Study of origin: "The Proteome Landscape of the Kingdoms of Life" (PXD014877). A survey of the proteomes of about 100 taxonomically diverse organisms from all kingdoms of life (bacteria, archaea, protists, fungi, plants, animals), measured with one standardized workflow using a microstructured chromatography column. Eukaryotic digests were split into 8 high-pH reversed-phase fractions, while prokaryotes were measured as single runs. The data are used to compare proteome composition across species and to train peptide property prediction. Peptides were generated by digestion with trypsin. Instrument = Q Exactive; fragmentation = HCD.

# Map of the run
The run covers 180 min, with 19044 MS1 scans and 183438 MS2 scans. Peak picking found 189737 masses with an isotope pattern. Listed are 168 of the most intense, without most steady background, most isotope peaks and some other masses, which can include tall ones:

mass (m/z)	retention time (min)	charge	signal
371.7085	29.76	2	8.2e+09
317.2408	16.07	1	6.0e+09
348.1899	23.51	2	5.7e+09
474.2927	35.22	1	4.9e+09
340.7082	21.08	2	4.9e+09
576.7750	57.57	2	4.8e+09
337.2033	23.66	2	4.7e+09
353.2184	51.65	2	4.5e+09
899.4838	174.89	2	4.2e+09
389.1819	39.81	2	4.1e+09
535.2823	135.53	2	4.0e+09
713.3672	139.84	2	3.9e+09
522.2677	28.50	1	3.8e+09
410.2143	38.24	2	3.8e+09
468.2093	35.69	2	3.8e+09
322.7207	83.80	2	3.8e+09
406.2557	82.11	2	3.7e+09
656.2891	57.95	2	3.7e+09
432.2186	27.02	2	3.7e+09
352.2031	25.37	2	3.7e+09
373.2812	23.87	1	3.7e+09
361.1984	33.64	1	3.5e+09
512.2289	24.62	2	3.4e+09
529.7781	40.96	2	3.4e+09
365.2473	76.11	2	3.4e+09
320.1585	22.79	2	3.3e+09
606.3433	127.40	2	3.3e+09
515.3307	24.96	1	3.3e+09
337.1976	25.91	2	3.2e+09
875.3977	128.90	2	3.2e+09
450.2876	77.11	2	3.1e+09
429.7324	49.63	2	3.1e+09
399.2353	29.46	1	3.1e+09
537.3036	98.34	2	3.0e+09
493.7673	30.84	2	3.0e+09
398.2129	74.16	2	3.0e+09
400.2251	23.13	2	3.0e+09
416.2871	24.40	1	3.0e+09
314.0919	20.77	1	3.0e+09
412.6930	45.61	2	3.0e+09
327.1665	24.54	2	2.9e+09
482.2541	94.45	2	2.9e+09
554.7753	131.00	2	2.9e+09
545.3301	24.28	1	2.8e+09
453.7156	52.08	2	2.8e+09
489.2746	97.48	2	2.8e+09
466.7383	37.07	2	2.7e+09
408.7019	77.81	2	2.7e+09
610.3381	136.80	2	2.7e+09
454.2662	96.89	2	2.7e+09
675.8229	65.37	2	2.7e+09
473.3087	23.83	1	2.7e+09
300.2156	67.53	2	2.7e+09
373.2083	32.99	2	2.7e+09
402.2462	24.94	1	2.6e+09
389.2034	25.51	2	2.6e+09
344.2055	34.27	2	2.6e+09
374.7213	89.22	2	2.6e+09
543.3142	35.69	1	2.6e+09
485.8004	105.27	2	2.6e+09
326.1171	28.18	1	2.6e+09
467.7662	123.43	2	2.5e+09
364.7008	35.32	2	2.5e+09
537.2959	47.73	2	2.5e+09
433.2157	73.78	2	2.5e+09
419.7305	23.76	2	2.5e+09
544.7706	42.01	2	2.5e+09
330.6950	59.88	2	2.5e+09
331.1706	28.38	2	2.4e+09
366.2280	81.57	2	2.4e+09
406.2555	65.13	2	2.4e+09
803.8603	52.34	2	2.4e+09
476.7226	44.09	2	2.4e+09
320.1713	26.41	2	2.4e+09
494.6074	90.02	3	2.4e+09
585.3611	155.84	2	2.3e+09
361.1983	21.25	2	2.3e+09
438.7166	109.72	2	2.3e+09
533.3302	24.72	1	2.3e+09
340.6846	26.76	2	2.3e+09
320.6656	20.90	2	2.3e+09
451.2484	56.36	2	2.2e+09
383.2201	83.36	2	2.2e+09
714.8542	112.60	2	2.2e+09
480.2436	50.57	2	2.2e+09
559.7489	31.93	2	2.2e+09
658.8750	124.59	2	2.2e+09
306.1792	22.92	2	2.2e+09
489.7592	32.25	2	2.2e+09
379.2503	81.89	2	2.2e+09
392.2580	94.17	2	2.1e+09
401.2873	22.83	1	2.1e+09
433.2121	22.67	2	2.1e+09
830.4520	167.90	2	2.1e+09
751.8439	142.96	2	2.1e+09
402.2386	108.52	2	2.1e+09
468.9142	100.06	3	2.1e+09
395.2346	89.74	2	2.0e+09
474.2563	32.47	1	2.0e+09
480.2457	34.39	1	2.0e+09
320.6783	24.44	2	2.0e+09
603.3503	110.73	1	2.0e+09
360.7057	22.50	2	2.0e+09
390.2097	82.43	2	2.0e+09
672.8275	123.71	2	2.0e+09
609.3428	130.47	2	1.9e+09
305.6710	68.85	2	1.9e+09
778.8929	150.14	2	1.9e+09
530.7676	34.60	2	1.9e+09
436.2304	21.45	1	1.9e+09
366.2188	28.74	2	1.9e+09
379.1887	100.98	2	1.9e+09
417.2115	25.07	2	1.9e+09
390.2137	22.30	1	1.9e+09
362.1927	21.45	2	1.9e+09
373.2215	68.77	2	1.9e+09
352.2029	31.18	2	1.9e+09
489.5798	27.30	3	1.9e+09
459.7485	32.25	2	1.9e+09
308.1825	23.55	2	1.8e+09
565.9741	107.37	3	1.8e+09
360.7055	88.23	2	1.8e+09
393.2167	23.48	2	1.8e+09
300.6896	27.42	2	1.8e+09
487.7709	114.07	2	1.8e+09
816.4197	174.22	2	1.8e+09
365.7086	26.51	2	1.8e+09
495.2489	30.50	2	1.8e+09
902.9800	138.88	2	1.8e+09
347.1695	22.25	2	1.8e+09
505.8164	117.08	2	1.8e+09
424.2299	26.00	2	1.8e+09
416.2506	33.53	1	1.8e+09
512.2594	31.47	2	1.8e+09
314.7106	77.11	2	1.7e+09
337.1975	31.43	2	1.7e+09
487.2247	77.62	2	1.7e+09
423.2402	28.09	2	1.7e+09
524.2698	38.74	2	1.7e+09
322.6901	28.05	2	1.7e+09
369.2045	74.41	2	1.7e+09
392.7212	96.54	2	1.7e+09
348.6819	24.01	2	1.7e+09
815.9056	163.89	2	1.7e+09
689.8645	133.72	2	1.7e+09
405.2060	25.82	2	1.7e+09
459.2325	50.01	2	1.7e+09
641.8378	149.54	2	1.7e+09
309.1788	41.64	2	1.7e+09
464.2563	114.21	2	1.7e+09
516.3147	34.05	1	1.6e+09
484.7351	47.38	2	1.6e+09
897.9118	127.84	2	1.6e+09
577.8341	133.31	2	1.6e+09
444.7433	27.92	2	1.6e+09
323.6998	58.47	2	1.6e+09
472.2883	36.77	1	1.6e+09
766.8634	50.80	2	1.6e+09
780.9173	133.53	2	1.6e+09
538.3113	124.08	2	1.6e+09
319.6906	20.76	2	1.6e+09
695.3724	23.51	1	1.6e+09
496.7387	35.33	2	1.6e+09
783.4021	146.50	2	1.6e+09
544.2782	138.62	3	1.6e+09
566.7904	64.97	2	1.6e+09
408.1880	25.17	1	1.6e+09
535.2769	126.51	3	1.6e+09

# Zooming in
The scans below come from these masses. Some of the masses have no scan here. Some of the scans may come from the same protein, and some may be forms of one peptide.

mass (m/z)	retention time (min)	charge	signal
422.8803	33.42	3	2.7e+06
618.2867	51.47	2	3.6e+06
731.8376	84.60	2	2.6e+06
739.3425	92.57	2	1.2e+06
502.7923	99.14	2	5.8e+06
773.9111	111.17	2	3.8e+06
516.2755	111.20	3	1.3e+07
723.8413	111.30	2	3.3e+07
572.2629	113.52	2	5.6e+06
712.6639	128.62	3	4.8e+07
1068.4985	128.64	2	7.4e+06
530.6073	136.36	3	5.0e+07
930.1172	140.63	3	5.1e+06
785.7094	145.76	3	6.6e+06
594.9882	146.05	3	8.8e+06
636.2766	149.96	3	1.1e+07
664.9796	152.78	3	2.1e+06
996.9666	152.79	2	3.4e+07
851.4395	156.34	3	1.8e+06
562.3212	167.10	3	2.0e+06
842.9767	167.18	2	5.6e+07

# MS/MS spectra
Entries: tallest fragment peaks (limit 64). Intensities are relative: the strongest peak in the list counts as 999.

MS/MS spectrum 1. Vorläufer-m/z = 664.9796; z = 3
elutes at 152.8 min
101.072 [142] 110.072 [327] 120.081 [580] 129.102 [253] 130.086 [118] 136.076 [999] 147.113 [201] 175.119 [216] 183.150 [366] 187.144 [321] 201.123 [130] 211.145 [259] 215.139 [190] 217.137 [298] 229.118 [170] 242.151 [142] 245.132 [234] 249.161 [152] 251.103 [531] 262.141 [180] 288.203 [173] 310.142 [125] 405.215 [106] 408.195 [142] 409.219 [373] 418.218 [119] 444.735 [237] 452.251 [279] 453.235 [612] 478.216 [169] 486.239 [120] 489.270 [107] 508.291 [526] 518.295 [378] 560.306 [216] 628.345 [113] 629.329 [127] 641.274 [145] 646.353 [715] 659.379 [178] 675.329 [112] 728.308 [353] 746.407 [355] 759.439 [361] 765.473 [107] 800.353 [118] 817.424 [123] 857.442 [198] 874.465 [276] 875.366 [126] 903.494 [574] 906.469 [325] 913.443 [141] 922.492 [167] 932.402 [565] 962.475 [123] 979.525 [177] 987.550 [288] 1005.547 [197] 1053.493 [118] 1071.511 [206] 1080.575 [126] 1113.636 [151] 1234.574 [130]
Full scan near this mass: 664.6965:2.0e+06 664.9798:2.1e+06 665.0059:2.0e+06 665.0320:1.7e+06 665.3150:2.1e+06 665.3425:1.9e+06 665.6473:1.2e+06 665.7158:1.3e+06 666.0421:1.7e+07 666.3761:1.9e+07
Marked peaks:
  136.076 imm Y
  120.081 imm F
  932.402 y8
  728.308 y6
  217.137 a2
  129.102 y1-H2O
  245.132 b2
  147.113 y1
  262.141 y2
  478.216 y4
  641.274 y5
  408.195 b3
  875.366 y7
  962.475 b9
  130.086 y1-NH3
Peptide: MLYLESPAGVGFSYSEDK (high, 99%)
Protein: Lysosomal protective protein (CTSA, A0A8V0YMN1)

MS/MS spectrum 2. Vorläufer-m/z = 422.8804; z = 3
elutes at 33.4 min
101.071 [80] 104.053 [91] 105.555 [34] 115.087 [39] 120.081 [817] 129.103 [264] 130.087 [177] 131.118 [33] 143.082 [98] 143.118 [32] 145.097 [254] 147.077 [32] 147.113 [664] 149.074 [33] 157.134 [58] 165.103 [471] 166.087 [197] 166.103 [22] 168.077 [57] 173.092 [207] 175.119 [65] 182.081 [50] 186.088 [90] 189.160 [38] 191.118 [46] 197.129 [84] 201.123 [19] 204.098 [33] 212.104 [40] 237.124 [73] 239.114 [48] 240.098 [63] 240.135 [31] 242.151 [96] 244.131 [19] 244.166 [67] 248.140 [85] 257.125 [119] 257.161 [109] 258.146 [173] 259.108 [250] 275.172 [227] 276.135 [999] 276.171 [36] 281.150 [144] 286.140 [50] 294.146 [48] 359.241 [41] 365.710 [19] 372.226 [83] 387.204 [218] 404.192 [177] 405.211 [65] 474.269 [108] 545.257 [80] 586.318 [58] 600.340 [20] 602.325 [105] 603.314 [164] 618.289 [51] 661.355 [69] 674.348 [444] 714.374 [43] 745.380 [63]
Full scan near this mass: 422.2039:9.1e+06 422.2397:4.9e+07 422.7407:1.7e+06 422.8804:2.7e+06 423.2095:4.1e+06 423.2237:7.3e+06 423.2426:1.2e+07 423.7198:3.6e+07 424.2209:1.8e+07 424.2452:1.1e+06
Marked peaks: -
Peptide: none found

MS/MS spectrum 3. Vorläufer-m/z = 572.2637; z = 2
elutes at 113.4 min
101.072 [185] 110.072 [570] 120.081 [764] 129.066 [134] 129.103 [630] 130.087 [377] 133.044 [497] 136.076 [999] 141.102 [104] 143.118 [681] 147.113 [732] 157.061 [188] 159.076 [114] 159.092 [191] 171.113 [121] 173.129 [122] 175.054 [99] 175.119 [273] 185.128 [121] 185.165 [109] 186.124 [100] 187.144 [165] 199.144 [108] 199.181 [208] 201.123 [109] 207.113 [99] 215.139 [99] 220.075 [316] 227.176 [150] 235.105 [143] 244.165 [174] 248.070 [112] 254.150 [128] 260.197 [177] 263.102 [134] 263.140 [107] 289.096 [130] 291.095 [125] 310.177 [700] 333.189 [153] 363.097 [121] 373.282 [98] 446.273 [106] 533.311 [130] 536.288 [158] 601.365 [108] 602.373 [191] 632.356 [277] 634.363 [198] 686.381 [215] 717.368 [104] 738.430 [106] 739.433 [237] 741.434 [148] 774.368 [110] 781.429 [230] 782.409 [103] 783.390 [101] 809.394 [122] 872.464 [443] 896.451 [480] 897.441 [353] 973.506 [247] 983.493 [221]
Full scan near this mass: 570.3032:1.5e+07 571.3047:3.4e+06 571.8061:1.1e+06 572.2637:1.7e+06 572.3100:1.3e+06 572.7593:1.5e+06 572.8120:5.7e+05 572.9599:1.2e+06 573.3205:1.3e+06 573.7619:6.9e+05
Marked peaks:
  120.081 imm F
  147.113 y1
  129.103 y1-H2O
  133.044 a1
  896.451 y7
  130.087 y1-NH3
  220.075 a2
  781.429 y6
  983.493 y8
  634.363 y5
  260.197 y2
  533.311 y4
  363.097 b3
  248.070 b2
  373.282 y3
Peptide: C(+57.02)SDFTC(+57.02)LLK (high, 99%)
Protein: HMG box transcription factor BBX (BBX, A0A8V0XQ05)

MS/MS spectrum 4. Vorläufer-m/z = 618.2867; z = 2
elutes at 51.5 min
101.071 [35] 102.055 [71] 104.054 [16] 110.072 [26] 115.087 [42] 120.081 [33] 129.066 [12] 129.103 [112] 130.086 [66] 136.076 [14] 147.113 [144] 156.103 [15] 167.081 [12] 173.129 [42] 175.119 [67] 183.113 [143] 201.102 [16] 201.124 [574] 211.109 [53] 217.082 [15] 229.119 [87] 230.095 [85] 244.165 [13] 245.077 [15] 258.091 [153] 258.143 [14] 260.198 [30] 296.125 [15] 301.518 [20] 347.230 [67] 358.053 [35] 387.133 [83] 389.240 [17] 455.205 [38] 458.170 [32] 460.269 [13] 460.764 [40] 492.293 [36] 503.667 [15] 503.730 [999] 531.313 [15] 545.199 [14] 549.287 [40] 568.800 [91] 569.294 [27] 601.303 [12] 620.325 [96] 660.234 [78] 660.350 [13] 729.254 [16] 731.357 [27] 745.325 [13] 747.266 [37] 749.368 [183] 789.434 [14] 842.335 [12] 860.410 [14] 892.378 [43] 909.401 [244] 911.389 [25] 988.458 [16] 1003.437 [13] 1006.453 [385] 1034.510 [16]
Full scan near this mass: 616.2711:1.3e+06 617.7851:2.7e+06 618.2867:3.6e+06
Marked peaks:
  503.730 y9²⁺
  201.124 a2
  1006.453 y9
  909.401 y8
  749.368 y7
  258.091 internal PC(+57.02)
  147.113 y1
  129.103 y1-H2O
  620.325 y6
  229.119 b2
  230.095 internal PC(+57.02)-CO
  387.133 internal PC(+57.02)E
  660.234 internal PC(+57.02)EASD
  102.055 a1
  347.230 y3
  130.086 y1-NH3
  211.109 b2-H2O
  892.378 y8-NH3
  549.287 y5
  455.205 y8²⁺
  458.170 internal PC(+57.02)EA
  260.198 y2
  731.357 y7-H2O
Peptide: EVPC(+57.02)EASDSIK with an M+1 precursor (high, 99%)
Protein: HMG box transcription factor BBX (BBX, A0A8V0XQ05)

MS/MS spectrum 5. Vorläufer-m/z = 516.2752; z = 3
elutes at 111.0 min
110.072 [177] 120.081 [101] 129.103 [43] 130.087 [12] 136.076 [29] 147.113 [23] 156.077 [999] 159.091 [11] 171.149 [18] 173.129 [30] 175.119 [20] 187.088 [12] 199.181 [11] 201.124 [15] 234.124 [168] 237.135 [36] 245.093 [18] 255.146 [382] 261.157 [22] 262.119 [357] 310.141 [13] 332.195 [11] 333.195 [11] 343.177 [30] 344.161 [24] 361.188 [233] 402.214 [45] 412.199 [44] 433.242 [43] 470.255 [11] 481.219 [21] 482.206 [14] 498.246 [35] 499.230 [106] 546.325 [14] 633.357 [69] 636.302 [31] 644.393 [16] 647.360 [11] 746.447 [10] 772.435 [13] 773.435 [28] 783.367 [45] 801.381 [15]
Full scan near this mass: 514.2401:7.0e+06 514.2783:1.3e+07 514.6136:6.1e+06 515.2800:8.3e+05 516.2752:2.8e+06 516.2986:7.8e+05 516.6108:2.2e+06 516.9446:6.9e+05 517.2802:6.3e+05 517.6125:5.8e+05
Marked peaks:
  120.081 imm F
  633.357 y6
  783.367 b7-H2O
  129.103 y1-H2O
  433.242 y4
  636.302 b6-H2O
  147.113 y1
  261.157 y2
  801.381 b7
  546.325 y5
  130.087 y1-NH3
  332.195 y3
  746.447 y7
Peptide: ESKPPDFLSITANK (fairly high, 90%)
Protein: HMG box transcription factor BBX (BBX, A0A8V0XQ05)

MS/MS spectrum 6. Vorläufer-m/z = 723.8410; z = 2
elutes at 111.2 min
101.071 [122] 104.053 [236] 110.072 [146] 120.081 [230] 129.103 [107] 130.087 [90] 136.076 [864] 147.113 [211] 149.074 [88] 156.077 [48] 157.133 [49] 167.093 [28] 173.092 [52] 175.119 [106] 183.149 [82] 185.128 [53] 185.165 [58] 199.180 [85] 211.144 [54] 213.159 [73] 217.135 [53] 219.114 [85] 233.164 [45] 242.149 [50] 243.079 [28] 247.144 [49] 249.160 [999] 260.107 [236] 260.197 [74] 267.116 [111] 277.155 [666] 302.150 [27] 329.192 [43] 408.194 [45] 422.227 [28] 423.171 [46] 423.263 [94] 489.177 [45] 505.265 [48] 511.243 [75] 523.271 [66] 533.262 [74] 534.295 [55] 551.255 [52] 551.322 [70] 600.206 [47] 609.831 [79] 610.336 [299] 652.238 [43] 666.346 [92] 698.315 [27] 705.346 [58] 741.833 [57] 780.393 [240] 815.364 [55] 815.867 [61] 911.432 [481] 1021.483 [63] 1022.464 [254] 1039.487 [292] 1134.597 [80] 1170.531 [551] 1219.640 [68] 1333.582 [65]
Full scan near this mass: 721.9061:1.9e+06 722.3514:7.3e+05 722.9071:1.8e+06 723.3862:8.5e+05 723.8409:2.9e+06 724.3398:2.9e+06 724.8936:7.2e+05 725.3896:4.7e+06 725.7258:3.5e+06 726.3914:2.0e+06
Marked peaks:
  249.160 a2
  136.076 imm Y
  277.155 b2
  1170.531 y9
  911.432 y7
  1039.487 y8
  1022.464 y8-NH3
  780.393 y6
  260.107 internal MQ
  104.053 imm M
  147.113 y1
  101.071 imm Q
  129.103 y1-H2O
  423.263 y3
  666.346 y5
  130.087 y1-NH3
  511.243 y8-H2O²⁺
  260.197 y2
  551.322 y4
  1333.582 y10
  1021.483 y8-H2O
  534.295 y4-NH3
  423.171 internal YMQ
  489.177 internal QMND
  408.194 b3
Peptide: LYMQMNDQYLK (high, 99%)
Protein: Lysosomal protective protein (CTSA, A0A8V0YMN1)

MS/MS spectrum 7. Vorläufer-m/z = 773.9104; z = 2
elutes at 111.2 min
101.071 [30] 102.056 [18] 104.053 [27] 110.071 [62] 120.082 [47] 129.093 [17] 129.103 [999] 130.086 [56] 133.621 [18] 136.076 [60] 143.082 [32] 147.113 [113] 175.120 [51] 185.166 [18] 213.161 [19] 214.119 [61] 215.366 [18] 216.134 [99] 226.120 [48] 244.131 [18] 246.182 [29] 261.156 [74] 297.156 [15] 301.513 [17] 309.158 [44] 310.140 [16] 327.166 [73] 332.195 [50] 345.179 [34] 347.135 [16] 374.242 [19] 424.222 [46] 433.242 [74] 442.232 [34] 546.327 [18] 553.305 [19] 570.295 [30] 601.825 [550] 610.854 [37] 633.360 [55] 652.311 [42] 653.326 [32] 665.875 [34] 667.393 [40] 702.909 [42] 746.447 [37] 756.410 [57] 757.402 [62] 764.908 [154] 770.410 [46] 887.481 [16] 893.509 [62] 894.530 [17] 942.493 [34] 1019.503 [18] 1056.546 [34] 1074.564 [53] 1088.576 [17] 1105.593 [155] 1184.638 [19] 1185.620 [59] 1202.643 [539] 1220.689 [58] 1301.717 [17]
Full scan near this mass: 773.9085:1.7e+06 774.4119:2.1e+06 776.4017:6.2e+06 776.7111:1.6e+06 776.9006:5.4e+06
Same neutral mass as scan 5, at another charge and at about the same time. Shared peaks include that scan's y1, y2, y3, y4, y5, y6 and y7.
Marked peaks:
  129.103 y1-H2O
  601.825 y11²⁺
  1202.643 y11
  1105.593 y10
  764.908 precursor-H2O²⁺
  147.113 y1
  216.134 internal SK
  261.156 y2
  433.242 y4
  327.166 b3-H2O
  893.509 y8
  1185.620 y11-NH3
  130.086 y1-NH3
  633.360 y6
  332.195 y3
  120.082 imm F
  424.222 b4-H2O
  746.447 y7
  442.232 b4
  665.875 y12²⁺
  345.179 b3
  570.295 internal PPDFL
  553.305 y10²⁺
  1184.638 y11-H2O
  102.056 a1
  244.131 y2-NH3
  546.327 y5
  1088.576 y10-NH3
  310.140 internal PPD
Peptide: ESKPPDFLSITANK (high, 99%)
Protein: HMG box transcription factor BBX (BBX, A0A8V0XQ05)

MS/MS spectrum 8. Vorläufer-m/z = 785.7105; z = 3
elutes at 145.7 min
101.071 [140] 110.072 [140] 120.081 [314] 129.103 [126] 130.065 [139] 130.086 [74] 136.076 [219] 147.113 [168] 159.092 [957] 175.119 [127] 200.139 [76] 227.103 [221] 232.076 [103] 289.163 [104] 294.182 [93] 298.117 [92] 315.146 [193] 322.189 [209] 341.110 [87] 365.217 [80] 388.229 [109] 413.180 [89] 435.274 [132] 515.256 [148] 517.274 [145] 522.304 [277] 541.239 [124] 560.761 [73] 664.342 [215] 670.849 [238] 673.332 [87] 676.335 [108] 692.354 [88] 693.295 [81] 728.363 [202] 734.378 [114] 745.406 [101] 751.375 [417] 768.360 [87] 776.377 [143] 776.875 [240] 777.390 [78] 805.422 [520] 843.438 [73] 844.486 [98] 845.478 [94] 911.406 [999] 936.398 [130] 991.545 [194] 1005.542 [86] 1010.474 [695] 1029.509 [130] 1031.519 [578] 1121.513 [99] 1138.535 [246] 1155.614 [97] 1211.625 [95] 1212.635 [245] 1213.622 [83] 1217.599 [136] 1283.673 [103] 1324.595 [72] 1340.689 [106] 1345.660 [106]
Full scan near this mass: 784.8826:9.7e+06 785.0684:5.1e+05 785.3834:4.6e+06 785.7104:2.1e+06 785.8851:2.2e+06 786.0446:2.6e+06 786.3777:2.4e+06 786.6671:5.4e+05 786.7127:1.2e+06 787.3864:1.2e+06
Marked peaks:
  911.406 y7
  159.092 imm W
  1010.474 y8
  1031.519 b10
  805.422 b8
  751.375 y6
  120.081 imm F
  522.304 b5
  1138.535 y9
  227.103 internal PE
  664.342 y5
  322.189 b3
  315.146 internal WQ
  517.274 y4
  110.072 imm H
  101.071 imm Q
  1217.599 b11
  435.274 b4
  175.119 y1
  541.239 internal PEWQ
  734.378 b7
  388.229 y3
  1345.660 b12
  289.163 y2
  1121.513 y9-NH3
  413.180 internal PEW
  673.332 b12²⁺
  560.761 y9-H2O²⁺
Peptide: ALHISPDAPEWQVC(+57.02)SFEVNR (high, 99%)
Protein: Lysosomal protective protein (CTSA, A0A8V0YMN1)

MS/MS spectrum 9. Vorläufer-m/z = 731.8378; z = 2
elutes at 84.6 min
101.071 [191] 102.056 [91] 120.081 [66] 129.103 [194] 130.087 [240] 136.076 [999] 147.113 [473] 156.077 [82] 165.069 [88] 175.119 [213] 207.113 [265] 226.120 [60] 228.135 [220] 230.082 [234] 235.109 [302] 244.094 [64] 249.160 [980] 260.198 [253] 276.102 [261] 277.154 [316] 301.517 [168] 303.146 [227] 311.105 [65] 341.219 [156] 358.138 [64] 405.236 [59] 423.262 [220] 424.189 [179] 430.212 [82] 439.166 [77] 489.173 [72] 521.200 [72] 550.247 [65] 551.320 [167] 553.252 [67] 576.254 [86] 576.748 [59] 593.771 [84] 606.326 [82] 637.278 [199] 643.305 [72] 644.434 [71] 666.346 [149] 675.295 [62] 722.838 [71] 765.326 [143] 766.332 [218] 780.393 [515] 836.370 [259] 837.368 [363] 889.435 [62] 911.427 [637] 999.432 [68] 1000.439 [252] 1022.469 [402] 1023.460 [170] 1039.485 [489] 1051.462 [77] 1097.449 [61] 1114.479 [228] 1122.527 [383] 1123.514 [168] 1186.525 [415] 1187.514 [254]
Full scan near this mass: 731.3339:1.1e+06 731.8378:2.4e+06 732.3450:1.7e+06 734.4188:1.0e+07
Compared with scan 6, the neutral mass is about 15.99 Da heavier. Shared peaks include that scan's y1, y2, y3, y4, y5, y6, y7 and y8. Moved by the same mass: that scan's b3 to 424.189, y9 to 1186.525.
Marked peaks:
  136.076 imm Y
  249.160 a2
  911.427 y7
  780.393 y6
  1039.485 y8
  147.113 y1
  1186.525 y9
  1022.469 y8-NH3
  1122.527 y9-CH4SO
  277.154 b2
  276.102 internal M(+15.99)Q
  260.198 y2
  130.087 y1-NH3
  423.262 y3
  129.103 y1-H2O
  101.071 imm Q
  424.189 b3
  551.320 y4
  666.346 y5
  593.771 y9²⁺
  439.166 internal YM(+15.99)Q
  521.200 internal NDQY
  722.838 precursor-H2O²⁺
  311.105 internal YM(+15.99)
  244.094 internal DQ
  358.138 internal NDQ
  675.295 y10²⁺
Peptide: LYM(+15.99)QMNDQYLK (high, 99%)
Protein: Lysosomal protective protein (CTSA, A0A8V0YMN1)

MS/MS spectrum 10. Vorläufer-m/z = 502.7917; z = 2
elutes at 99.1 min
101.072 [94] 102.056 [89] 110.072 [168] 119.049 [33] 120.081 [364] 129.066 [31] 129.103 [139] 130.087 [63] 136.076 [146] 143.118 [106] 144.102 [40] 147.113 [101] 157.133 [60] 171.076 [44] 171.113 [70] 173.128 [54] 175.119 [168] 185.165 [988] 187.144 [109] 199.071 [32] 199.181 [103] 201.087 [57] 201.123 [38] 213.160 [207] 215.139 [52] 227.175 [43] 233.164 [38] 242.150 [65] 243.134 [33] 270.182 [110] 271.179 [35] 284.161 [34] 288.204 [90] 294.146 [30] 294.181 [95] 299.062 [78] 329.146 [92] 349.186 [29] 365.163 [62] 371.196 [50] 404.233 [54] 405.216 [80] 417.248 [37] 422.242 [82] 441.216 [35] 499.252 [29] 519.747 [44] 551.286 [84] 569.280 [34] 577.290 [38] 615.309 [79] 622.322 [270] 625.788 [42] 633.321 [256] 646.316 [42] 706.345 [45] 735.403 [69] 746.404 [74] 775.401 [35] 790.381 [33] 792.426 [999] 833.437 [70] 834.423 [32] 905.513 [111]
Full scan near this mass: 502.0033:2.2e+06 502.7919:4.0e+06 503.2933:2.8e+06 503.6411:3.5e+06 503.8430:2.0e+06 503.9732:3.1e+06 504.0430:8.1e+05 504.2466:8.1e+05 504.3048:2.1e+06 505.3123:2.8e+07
Marked peaks:
  792.426 y7
  185.165 a2
  120.081 imm F
  622.322 y5
  213.160 b2
  129.103 y1-H2O
  905.513 y8
  270.182 b3
  143.118 internal IG-CO
  147.113 y1
  294.181 y2
  101.072 imm Q
  329.146 internal AEQ
  102.056 imm E
  551.286 y4
  422.242 y3
  405.216 y3-NH3
  171.113 internal IG
  735.403 y6
  242.150 internal GIA
  130.087 y1-NH3
  201.087 internal AE
  404.233 y3-H2O
  371.196 internal GIAE
  775.401 y7-NH3
Peptide: VIGIAEQFK (high, 99%)
Protein: DNA ligase 4 (LIG4, Q90YB1)

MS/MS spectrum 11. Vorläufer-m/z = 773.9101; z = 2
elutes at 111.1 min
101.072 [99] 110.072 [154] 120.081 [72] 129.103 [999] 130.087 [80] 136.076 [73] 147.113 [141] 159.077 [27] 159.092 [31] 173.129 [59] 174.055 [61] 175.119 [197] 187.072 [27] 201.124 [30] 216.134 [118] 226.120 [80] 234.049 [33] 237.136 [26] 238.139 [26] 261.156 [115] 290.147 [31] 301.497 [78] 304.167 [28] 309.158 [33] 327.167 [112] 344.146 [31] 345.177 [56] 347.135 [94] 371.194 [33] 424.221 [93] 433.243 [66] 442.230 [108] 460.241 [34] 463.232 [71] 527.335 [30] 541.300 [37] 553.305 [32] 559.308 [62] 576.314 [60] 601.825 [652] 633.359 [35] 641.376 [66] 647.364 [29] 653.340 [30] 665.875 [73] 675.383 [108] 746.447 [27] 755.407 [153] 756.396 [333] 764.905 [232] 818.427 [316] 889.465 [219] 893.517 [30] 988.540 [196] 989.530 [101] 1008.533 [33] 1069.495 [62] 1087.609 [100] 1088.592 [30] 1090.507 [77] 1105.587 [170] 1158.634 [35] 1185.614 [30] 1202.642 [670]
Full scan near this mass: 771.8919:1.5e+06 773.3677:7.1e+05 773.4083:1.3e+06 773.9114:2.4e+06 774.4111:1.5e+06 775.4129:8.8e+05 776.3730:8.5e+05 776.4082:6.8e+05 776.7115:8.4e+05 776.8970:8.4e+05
The same precursor as scan 7 and at about the same time. Shared peaks include that scan's y6, y7, y8, y10, y10²⁺, y11, y11²⁺ and y12²⁺.
Marked peaks:
  129.103 y1-H2O
  1202.642 y11
  601.825 y11²⁺
  764.905 precursor-H2O²⁺
  1105.587 y10
  147.113 y1
  261.156 y2
  327.167 b3-H2O
  442.230 b4
  424.221 b4-H2O
  130.087 y1-NH3
  665.875 y12²⁺
  120.081 imm F
  433.243 y4
  345.177 b3
  633.359 y6
  1008.533 y9
  553.305 y10²⁺
  893.517 y8
  1185.614 y11-NH3
  746.447 y7
Peptide: ESKPPDFLSITANK (high, 99%)
Protein: HMG box transcription factor BBX (BBX, A0A8V0XQ05)

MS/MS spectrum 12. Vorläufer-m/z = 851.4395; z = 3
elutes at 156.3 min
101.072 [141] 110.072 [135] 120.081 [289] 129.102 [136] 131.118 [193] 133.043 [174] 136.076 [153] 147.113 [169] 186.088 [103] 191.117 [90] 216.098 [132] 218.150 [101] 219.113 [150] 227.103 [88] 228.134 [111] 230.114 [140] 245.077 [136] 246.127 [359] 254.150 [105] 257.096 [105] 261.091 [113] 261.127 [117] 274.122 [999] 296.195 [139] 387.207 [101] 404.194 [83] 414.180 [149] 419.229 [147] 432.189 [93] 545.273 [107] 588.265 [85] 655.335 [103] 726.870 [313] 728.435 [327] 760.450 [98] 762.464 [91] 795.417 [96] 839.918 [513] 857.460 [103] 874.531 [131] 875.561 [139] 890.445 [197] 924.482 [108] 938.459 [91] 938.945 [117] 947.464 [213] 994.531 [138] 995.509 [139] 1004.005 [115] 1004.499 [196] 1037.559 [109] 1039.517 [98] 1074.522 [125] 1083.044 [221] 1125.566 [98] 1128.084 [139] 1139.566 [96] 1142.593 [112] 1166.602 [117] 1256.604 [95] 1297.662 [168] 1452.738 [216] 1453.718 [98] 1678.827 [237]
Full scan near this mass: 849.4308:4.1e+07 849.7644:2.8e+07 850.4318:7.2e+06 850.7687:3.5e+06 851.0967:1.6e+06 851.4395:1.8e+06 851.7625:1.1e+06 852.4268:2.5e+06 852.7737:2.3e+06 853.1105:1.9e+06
Marked peaks:
  274.122 b2
  839.918 y15²⁺
  246.127 a2
  728.435 y7
  726.870 y13²⁺
  1678.827 y15
  1083.044 y20²⁺
  1452.738 y13
  947.464 y17²⁺
  890.445 y16²⁺
  1004.499 y18²⁺ isotope
  133.043 imm C(cam)
  147.113 y1
  419.229 y4
  101.072 imm Q
  995.509 y18-NH3²⁺
  994.531 y9
  129.102 y1-H2O
  110.072 imm H
  216.098 internal NT
  1074.522 y20-NH3²⁺
  938.945 y17-NH3²⁺
  1004.005 y18²⁺
  228.134 internal LN
  545.273 b5
  857.460 y8
  387.207 b3
  1039.517 y19²⁺
  1125.566 y10
  1139.566 y21²⁺
  1256.604 y11
  432.189 internal C(+57.02)ISA
  938.459 y17-H2O²⁺
  227.103 internal PE
Peptide: IC(+57.02)ISALNTPEPVMMHEPLVGSQK with an M+1 precursor (fairly high, 90%)
Protein: HMG box transcription factor BBX (BBX, A0A8V0XQ05)

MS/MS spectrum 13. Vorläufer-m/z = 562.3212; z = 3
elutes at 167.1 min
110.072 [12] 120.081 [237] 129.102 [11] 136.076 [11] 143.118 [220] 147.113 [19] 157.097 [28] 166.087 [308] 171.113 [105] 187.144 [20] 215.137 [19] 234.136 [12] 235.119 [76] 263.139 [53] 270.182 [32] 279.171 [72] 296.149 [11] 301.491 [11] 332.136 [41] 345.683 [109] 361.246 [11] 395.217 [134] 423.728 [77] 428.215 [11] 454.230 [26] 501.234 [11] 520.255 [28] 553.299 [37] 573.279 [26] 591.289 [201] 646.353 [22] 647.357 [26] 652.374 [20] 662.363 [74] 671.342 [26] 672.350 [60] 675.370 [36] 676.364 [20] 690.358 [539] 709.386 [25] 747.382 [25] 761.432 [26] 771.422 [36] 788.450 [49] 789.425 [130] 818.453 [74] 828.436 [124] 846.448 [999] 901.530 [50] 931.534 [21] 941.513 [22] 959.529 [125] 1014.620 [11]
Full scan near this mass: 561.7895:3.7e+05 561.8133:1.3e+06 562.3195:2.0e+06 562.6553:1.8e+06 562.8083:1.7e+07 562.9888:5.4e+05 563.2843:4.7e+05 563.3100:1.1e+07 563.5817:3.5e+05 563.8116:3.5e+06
Marked peaks:
  143.118 a2
  171.113 b2
  901.530 y8
  788.450 y7
  771.422 y7-NH3
  675.370 y6
  671.342 b7
  147.113 y1
  129.102 y1-H2O
  361.246 y3
  1014.620 y9
Peptide: AVSEGNLLLLNEALTK (fairly high, 90%)
Protein: PCI domain-containing protein 2 (PCID2, A0A8V0YWC4)

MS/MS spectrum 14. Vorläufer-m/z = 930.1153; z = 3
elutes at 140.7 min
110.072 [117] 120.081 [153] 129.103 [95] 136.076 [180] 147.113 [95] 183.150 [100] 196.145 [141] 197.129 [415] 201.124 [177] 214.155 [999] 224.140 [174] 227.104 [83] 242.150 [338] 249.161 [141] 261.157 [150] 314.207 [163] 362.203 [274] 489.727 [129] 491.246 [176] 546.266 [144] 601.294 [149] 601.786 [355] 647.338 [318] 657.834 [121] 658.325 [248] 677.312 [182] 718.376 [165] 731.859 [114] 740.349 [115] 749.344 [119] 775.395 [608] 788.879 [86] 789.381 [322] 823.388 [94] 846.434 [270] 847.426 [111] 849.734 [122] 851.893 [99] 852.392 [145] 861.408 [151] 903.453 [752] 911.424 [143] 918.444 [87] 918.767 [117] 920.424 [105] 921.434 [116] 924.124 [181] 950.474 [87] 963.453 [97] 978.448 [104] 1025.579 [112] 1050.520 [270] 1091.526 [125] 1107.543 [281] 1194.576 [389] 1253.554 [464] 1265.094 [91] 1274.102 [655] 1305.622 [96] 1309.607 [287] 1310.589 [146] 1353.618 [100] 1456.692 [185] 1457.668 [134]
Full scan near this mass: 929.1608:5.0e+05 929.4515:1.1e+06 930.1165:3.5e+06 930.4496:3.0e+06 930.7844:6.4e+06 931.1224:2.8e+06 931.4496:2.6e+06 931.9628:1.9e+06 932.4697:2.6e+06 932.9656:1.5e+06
Marked peaks:
  214.155 a2
  903.453 y11
  1274.102 y24²⁺
  775.395 y9
  1194.576 y14
  601.786 b9-NH3²⁺
  242.150 b2
  789.381 b12-NH3²⁺
  647.338 y7
  1309.607 y15
  1107.543 y13
  362.203 y4
  846.434 y10
  1050.520 y12
  658.325 b10-NH3²⁺
  491.246 y5
  224.140 b2-H2O
  718.376 y8
  120.081 imm F
  861.408 b14-NH3²⁺
  261.157 y3
  601.294 b9-H2O²⁺
  911.424 y19²⁺
  849.734 y24³⁺
  657.834 b10-H2O²⁺
  110.072 imm H
  731.859 b11-NH3²⁺
  963.453 b16-NH3²⁺
  147.113 y1
  129.103 y1-H2O
  1265.094 y24-H2O²⁺
  950.474 b7-NH3
  788.879 b12-H2O²⁺
  227.104 internal PE
Peptide: QLPEK(+57.02)WQHDLFDSGFGAGAGVETGGK (medium, 65%) / QLPE(+57.02)KWQHDLFDSGFGAGAGVETGGK (very low, 5%)
Too few site-determining ions to place the modification firmly.
Protein: Aly/REF export factor (ALYREF, E1C2L5), if the peptide is right

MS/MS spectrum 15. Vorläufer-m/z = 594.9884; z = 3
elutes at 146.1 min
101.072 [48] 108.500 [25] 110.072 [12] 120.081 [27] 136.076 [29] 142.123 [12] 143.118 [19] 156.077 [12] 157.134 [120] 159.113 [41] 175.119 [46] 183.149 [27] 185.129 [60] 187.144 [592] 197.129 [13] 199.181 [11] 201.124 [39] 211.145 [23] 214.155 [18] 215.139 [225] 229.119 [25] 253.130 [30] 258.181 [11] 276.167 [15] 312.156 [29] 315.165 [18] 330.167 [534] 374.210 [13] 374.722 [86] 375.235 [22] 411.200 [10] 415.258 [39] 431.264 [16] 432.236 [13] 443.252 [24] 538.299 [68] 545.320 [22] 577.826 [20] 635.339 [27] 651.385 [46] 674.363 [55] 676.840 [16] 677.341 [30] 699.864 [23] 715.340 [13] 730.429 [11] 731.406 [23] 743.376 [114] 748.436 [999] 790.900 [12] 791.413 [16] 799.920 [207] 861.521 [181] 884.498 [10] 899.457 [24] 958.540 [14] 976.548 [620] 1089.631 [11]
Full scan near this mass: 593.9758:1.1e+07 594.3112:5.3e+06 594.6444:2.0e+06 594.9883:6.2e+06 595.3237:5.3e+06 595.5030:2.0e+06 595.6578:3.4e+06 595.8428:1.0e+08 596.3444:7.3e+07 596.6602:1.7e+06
Marked peaks:
  799.920 y13²⁺
  157.134 a2
  743.376 y12²⁺
  185.129 b2
  674.363 y5
  175.119 y1
  635.339 y10²⁺
  899.457 b8
  699.864 y11²⁺
  545.320 y4
  577.826 y9²⁺
  791.413 y13-NH3²⁺
  432.236 y3
  884.498 y7
Peptide: AILSEDRNPIELAWR (high, 99%)
Protein: HMG box transcription factor BBX (BBX, A0A8V0XQ05)
Likely also present: TLDLPIYVTR (2+), giving b2 215.139, y2 276.167, b3 330.167, y3 375.235, b4 443.252, y4 538.299, y5 651.385, y6 748.436, y7 861.521, y8 976.548, y9 1089.631

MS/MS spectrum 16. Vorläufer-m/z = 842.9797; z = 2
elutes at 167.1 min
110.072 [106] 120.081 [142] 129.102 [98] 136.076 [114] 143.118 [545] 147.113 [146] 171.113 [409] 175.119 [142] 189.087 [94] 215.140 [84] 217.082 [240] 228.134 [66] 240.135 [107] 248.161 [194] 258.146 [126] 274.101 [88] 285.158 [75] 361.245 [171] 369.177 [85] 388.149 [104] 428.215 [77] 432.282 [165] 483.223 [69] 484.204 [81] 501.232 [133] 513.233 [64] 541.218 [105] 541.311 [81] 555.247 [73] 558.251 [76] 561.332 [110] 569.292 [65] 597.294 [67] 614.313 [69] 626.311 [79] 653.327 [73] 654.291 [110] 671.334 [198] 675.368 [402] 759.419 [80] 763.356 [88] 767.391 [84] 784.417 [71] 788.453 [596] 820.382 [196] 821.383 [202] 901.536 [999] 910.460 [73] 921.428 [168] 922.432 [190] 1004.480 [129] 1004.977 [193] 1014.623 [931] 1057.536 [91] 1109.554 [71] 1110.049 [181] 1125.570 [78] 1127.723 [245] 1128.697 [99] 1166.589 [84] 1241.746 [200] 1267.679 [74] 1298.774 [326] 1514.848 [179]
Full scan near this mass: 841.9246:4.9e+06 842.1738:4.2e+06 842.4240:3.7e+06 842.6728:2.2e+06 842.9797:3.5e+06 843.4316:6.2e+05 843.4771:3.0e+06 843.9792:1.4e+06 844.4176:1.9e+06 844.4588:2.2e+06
The same neutral mass as scan 13, at another charge and at about the same time. The peaks in common include that scan's b2, b7, y1, y3, y6, y7, y8 and y9.
Marked peaks:
  901.536 y8
  1014.623 y9
  788.453 y7
  143.118 a2
  171.113 b2
  675.368 y6
  1298.774 y12
  217.082 internal SE
  1241.746 y11
  671.334 b7
  248.161 y2
  1514.848 y14
  361.245 y3
  432.282 y4
  147.113 y1
  258.146 b3
  240.135 b3-H2O
  388.149 internal SEGN
  129.102 y1-H2O
  189.087 internal SE-CO
  274.101 internal SEG
  369.177 b4-H2O
  215.140 internal LT
  767.391 b8-NH3
  428.215 internal LNEA
  558.251 b6
  285.158 internal GNL
  653.327 b7-H2O
  784.417 b8
  228.134 internal NL
Peptide: AVSEGNLLLLNEALTK (high, 99%)
Protein: PCI domain-containing protein 2 (PCID2, A0A8V0YWC4)

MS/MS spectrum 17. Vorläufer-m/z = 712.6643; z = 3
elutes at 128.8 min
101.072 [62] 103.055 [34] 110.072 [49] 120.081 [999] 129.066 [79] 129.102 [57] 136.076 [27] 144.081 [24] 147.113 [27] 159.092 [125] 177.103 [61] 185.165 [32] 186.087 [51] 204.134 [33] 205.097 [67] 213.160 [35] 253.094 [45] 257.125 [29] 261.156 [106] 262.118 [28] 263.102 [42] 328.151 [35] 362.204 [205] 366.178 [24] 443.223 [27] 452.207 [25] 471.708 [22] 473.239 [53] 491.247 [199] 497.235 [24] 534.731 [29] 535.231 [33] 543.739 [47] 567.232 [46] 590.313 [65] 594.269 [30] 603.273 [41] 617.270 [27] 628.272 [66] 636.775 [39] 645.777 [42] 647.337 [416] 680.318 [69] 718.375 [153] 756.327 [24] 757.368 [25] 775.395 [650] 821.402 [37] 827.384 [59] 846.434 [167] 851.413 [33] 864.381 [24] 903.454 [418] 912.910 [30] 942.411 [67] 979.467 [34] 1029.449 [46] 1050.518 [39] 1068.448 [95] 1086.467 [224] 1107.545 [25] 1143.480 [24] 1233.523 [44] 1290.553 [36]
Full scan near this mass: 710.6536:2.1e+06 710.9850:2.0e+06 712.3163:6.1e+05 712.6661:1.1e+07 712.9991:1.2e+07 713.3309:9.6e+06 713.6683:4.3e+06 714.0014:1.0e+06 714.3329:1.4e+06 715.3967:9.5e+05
Marked peaks:
  120.081 imm F
  775.395 y9
  903.454 y11
  647.337 y7
  1086.467 b9
  362.204 y4
  491.247 y5
  846.434 y10
  718.375 y8
  159.092 imm W
  261.156 y3
  1068.448 b9-H2O
  129.066 internal GA
  680.318 b5
  942.411 b7
  205.097 internal GF
  590.313 y6
  101.072 imm Q
  177.103 internal GF-CO
  827.384 b6
  129.102 y1-H2O
  473.239 y5-H2O
  186.087 internal GAG
  110.072 imm H
  543.739 b9²⁺
  567.232 b4
  1029.449 b8
  253.094 internal HD
  1233.523 b10
  263.102 internal FD
  645.777 b11²⁺
  1050.518 y12
  636.775 b11-H2O²⁺
  1290.553 b11
  204.134 y2
  535.231 b9-H2O²⁺ isotope
  257.125 internal GAGA
  534.731 b9-H2O²⁺
  262.118 internal GFG
  147.113 y1
  617.270 b10²⁺
  443.223 y11-H2O²⁺
  452.207 b3
  1107.545 y13
  366.178 internal HDL
  471.708 b7²⁺
Peptide: WQHDLFDSGFGAGAGVETGGK (high, 99%)
Protein: Aly/REF export factor (ALYREF, E1C2L5)

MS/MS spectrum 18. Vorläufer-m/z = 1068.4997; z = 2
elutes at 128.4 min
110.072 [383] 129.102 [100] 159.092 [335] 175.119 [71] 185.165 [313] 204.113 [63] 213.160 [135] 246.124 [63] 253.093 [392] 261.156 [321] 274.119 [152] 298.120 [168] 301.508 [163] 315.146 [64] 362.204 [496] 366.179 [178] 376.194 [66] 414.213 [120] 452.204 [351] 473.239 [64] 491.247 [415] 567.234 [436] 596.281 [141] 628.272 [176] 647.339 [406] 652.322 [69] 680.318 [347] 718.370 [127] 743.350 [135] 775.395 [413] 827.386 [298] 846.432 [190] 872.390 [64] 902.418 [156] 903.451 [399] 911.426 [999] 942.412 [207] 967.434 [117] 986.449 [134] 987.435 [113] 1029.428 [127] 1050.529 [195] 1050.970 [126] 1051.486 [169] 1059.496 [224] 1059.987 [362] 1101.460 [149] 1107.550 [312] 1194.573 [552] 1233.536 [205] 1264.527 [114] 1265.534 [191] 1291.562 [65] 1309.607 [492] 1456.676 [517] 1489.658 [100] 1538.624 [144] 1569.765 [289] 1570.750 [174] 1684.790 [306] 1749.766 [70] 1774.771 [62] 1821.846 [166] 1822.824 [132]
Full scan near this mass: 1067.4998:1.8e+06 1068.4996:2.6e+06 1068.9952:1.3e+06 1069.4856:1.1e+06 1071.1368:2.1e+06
The same neutral mass as scan 17, at another charge and at about the same time. Shared peaks include scan 17's y5, y7, y8, y9, y10, y11, y12 and y13.
Marked peaks:
  911.426 y19²⁺
  1194.573 y14
  1456.676 y16
  362.204 y4
  1309.607 y15
  567.234 b4
  491.247 y5
  775.395 y9
  647.339 y7
  903.451 y11
  253.093 internal HD
  110.072 imm H
  1059.987 precursor-NH3²⁺
  452.204 b3
  680.318 b5
  159.092 imm W
  261.156 y3
  1107.550 y13
  1684.790 y18
  827.386 b6
  1569.765 y17
  1059.496 precursor-H2O²⁺
  942.412 b7
  1233.536 b10
  1050.529 y12
  846.432 y10
  366.179 internal HDL
  298.120 b2-NH3
  1821.846 y19
  902.418 y19-H2O²⁺
  986.449 b20-H2O²⁺
  718.370 y8
  129.102 y1-H2O
  1489.658 b14
  652.322 a5
  315.146 b2
  473.239 y5-H2O
  1774.771 b17
Peptide: WQHDLFDSGFGAGAGVETGGK (fairly high, 90%)
Protein: Aly/REF export factor (ALYREF, E1C2L5)

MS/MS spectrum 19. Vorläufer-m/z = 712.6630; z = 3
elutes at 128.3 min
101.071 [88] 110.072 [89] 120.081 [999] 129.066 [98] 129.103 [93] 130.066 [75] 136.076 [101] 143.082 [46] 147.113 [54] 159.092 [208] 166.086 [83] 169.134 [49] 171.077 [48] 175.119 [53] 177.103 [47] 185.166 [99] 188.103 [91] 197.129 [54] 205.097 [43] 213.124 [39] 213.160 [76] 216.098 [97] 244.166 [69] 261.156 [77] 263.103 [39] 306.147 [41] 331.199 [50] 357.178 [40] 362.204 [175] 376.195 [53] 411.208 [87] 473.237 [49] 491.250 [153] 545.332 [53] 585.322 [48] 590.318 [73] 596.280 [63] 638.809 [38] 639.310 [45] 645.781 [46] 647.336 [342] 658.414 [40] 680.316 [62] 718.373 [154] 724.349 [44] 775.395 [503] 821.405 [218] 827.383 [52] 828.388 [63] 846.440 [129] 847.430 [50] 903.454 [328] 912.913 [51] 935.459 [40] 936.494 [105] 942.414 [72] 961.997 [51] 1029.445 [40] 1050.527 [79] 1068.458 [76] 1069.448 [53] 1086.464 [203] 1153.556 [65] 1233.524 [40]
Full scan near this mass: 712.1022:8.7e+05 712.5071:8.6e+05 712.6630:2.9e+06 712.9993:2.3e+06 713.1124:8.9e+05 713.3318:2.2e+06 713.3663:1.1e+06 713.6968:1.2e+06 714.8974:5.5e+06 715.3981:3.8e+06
The same precursor as scan 17. Recurring here: scan 17's y5, y6, y7, y8, y9, y10, y11 and y12.
Marked peaks:
  120.081 imm F
  775.395 y9
  647.336 y7
  903.454 y11
  159.092 imm W
  1086.464 b9
  362.204 y4
  718.373 y8
  491.250 y5
  846.440 y10
  129.066 internal GA
  216.098 internal TGG
  129.103 y1-H2O
  110.072 imm H
  101.071 imm Q
  1050.527 y12
  261.156 y3
  1068.458 b9-H2O
  590.318 y6
  942.414 b7
  680.316 b5
  147.113 y1
  1069.448 b9-NH3
  827.383 b6
  473.237 y5-H2O
  177.103 internal GF-CO
  645.781 b11²⁺
  205.097 internal GF
  1029.445 b8
  357.178 internal AGVE
  1233.524 b10
  263.103 internal FD
Peptide: WQHDLFDSGFGAGAGVETGGK (high, 99%)
Protein: Aly/REF export factor (ALYREF, E1C2L5)

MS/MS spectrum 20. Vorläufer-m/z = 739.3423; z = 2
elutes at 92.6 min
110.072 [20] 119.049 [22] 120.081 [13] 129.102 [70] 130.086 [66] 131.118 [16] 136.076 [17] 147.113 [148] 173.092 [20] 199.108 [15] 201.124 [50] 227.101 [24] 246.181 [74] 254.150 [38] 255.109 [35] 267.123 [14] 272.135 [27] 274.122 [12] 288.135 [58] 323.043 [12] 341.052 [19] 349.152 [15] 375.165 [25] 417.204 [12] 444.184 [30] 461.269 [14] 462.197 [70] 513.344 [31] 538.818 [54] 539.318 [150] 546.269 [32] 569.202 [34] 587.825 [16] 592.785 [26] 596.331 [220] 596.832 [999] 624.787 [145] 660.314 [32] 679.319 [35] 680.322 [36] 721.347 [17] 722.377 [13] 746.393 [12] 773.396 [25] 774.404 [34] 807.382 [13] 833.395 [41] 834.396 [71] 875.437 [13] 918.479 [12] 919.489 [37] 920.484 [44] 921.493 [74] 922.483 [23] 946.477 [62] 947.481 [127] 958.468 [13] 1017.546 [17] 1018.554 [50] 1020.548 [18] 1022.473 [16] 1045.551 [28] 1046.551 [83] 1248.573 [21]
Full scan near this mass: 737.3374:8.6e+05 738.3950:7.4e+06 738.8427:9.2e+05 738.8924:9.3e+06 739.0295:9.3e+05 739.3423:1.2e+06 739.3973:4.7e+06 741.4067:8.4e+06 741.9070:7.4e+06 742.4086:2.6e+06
Marked peaks:
  147.113 y1
  624.787 y10²⁺
  129.102 y1-H2O
  130.086 y1-NH3
  201.124 a2
  592.785 y10-CH4SO²⁺
  1248.573 y10
  1022.473 y8
  875.437 y7
  958.468 y8-CH4SO
  746.393 y6
Peptide: EVPEM(+15.99)EVEELEK with an M+1 precursor (medium, 80%)
Protein: HMG box transcription factor BBX (BBX, A0A8V0XQ05), if the peptide is right

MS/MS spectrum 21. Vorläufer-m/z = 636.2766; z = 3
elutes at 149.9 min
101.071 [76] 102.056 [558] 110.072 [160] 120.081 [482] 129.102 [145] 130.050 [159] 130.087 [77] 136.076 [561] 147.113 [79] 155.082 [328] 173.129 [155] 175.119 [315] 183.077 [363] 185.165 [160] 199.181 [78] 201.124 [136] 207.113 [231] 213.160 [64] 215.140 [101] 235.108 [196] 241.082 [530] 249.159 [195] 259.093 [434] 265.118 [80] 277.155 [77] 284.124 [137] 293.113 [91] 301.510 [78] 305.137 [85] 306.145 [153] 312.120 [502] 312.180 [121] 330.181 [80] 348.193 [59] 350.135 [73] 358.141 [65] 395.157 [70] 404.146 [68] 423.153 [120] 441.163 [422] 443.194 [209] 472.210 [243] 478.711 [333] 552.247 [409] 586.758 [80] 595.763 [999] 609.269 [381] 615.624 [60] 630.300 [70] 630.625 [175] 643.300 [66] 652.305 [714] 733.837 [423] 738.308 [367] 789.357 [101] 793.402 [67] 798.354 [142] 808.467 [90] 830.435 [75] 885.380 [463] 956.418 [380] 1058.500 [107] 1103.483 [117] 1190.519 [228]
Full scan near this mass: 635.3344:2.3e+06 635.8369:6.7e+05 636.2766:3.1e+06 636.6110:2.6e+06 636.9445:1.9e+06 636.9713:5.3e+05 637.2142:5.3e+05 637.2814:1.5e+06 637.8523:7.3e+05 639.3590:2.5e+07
Marked peaks:
  595.763 y9²⁺
  652.305 y10²⁺
  136.076 imm Y
  102.056 imm E
  241.082 internal EE-H2O
  312.120 b3
  120.081 imm F
  885.380 y6
  259.093 internal EE
  733.837 y11²⁺
  441.163 b4
  552.247 y8²⁺
  609.269 y4
  956.418 y7
  738.308 y5
  183.077 b2
  478.711 y7²⁺
  155.082 a2
  175.119 y1
  472.210 y3
  207.113 internal SF-CO
  1190.519 y9
  443.194 y6²⁺
  235.108 internal SF
  249.159 internal YL-CO
  110.072 imm H
  173.129 internal LS-CO
  306.145 internal SFA
  798.354 y12²⁺
  284.124 a3
  201.124 internal LS
  312.180 y2
  423.153 b4-H2O
  1103.483 y8
  789.357 y12-H2O²⁺
  293.113 internal EY
  305.137 y4²⁺
  330.181 internal LSF-H2O
  586.758 y9-H2O²⁺
  265.118 internal EY-CO
  277.155 internal YL
  101.071 imm Q
  643.300 y10-H2O²⁺
  348.193 internal LSF
Peptide: (-17.03)-QAEEYLSFAFEHC(+57.02)HR (high, 99%)
Protein: PCI domain-containing protein 2 (PCID2, A0A8V0YWC4)

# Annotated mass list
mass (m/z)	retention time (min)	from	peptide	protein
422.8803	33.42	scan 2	unknown	-
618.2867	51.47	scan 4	EVPC(+57.02)EASDSIK with an M+1 precursor	BBX
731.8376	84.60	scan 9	LYM(+15.99)QMNDQYLK	CTSA
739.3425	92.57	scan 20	EVPEM(+15.99)EVEELEK with an M+1 precursor (uncertain)	BBX, if the peptide is right
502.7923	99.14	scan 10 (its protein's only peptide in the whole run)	VIGIAEQFK	LIG4 (rests on one peptide)
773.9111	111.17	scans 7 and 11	ESKPPDFLSITANK	BBX
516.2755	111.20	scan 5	ESKPPDFLSITANK	BBX
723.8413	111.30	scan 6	LYMQMNDQYLK	CTSA
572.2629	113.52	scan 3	C(+57.02)SDFTC(+57.02)LLK	BBX
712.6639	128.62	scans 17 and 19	WQHDLFDSGFGAGAGVETGGK	ALYREF
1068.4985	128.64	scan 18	WQHDLFDSGFGAGAGVETGGK	ALYREF
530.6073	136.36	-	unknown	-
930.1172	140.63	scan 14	QLPEK(+57.02)WQHDLFDSGFGAGAGVETGGK (uncertain)	ALYREF, if the peptide is right
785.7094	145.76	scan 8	ALHISPDAPEWQVC(+57.02)SFEVNR	CTSA
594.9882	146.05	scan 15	AILSEDRNPIELAWR	BBX
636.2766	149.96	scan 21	(-17.03)-QAEEYLSFAFEHC(+57.02)HR	PCID2
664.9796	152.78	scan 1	MLYLESPAGVGFSYSEDK	CTSA
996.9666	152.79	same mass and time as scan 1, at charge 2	MLYLESPAGVGFSYSEDK	CTSA
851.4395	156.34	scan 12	IC(+57.02)ISALNTPEPVMMHEPLVGSQK with an M+1 precursor	BBX
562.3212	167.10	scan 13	AVSEGNLLLLNEALTK	PCID2
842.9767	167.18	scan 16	AVSEGNLLLLNEALTK	PCID2

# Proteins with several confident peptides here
- Scans 1, 6, 8 and 9: 3 peptides of Lysosomal protective protein (CTSA, A0A8V0YMN1). These scans cover residues 769-786, 998-1017 and 1022-1032 of its 1128 residues.
- Scans 3, 4, 5, 7, 11, 12 and 15: 5 peptides of HMG box transcription factor BBX (BBX, A0A8V0XQ05). These scans cover residues 430-438, 574-598, 760-774 and 777-799 of its 918 residues. Scan 20 may belong here too.
- Scans 13, 16 and 21: 2 peptides of PCI domain-containing protein 2 (PCID2, A0A8V0YWC4). These scans cover residues 229-243 and 286-301 of its 400 residues.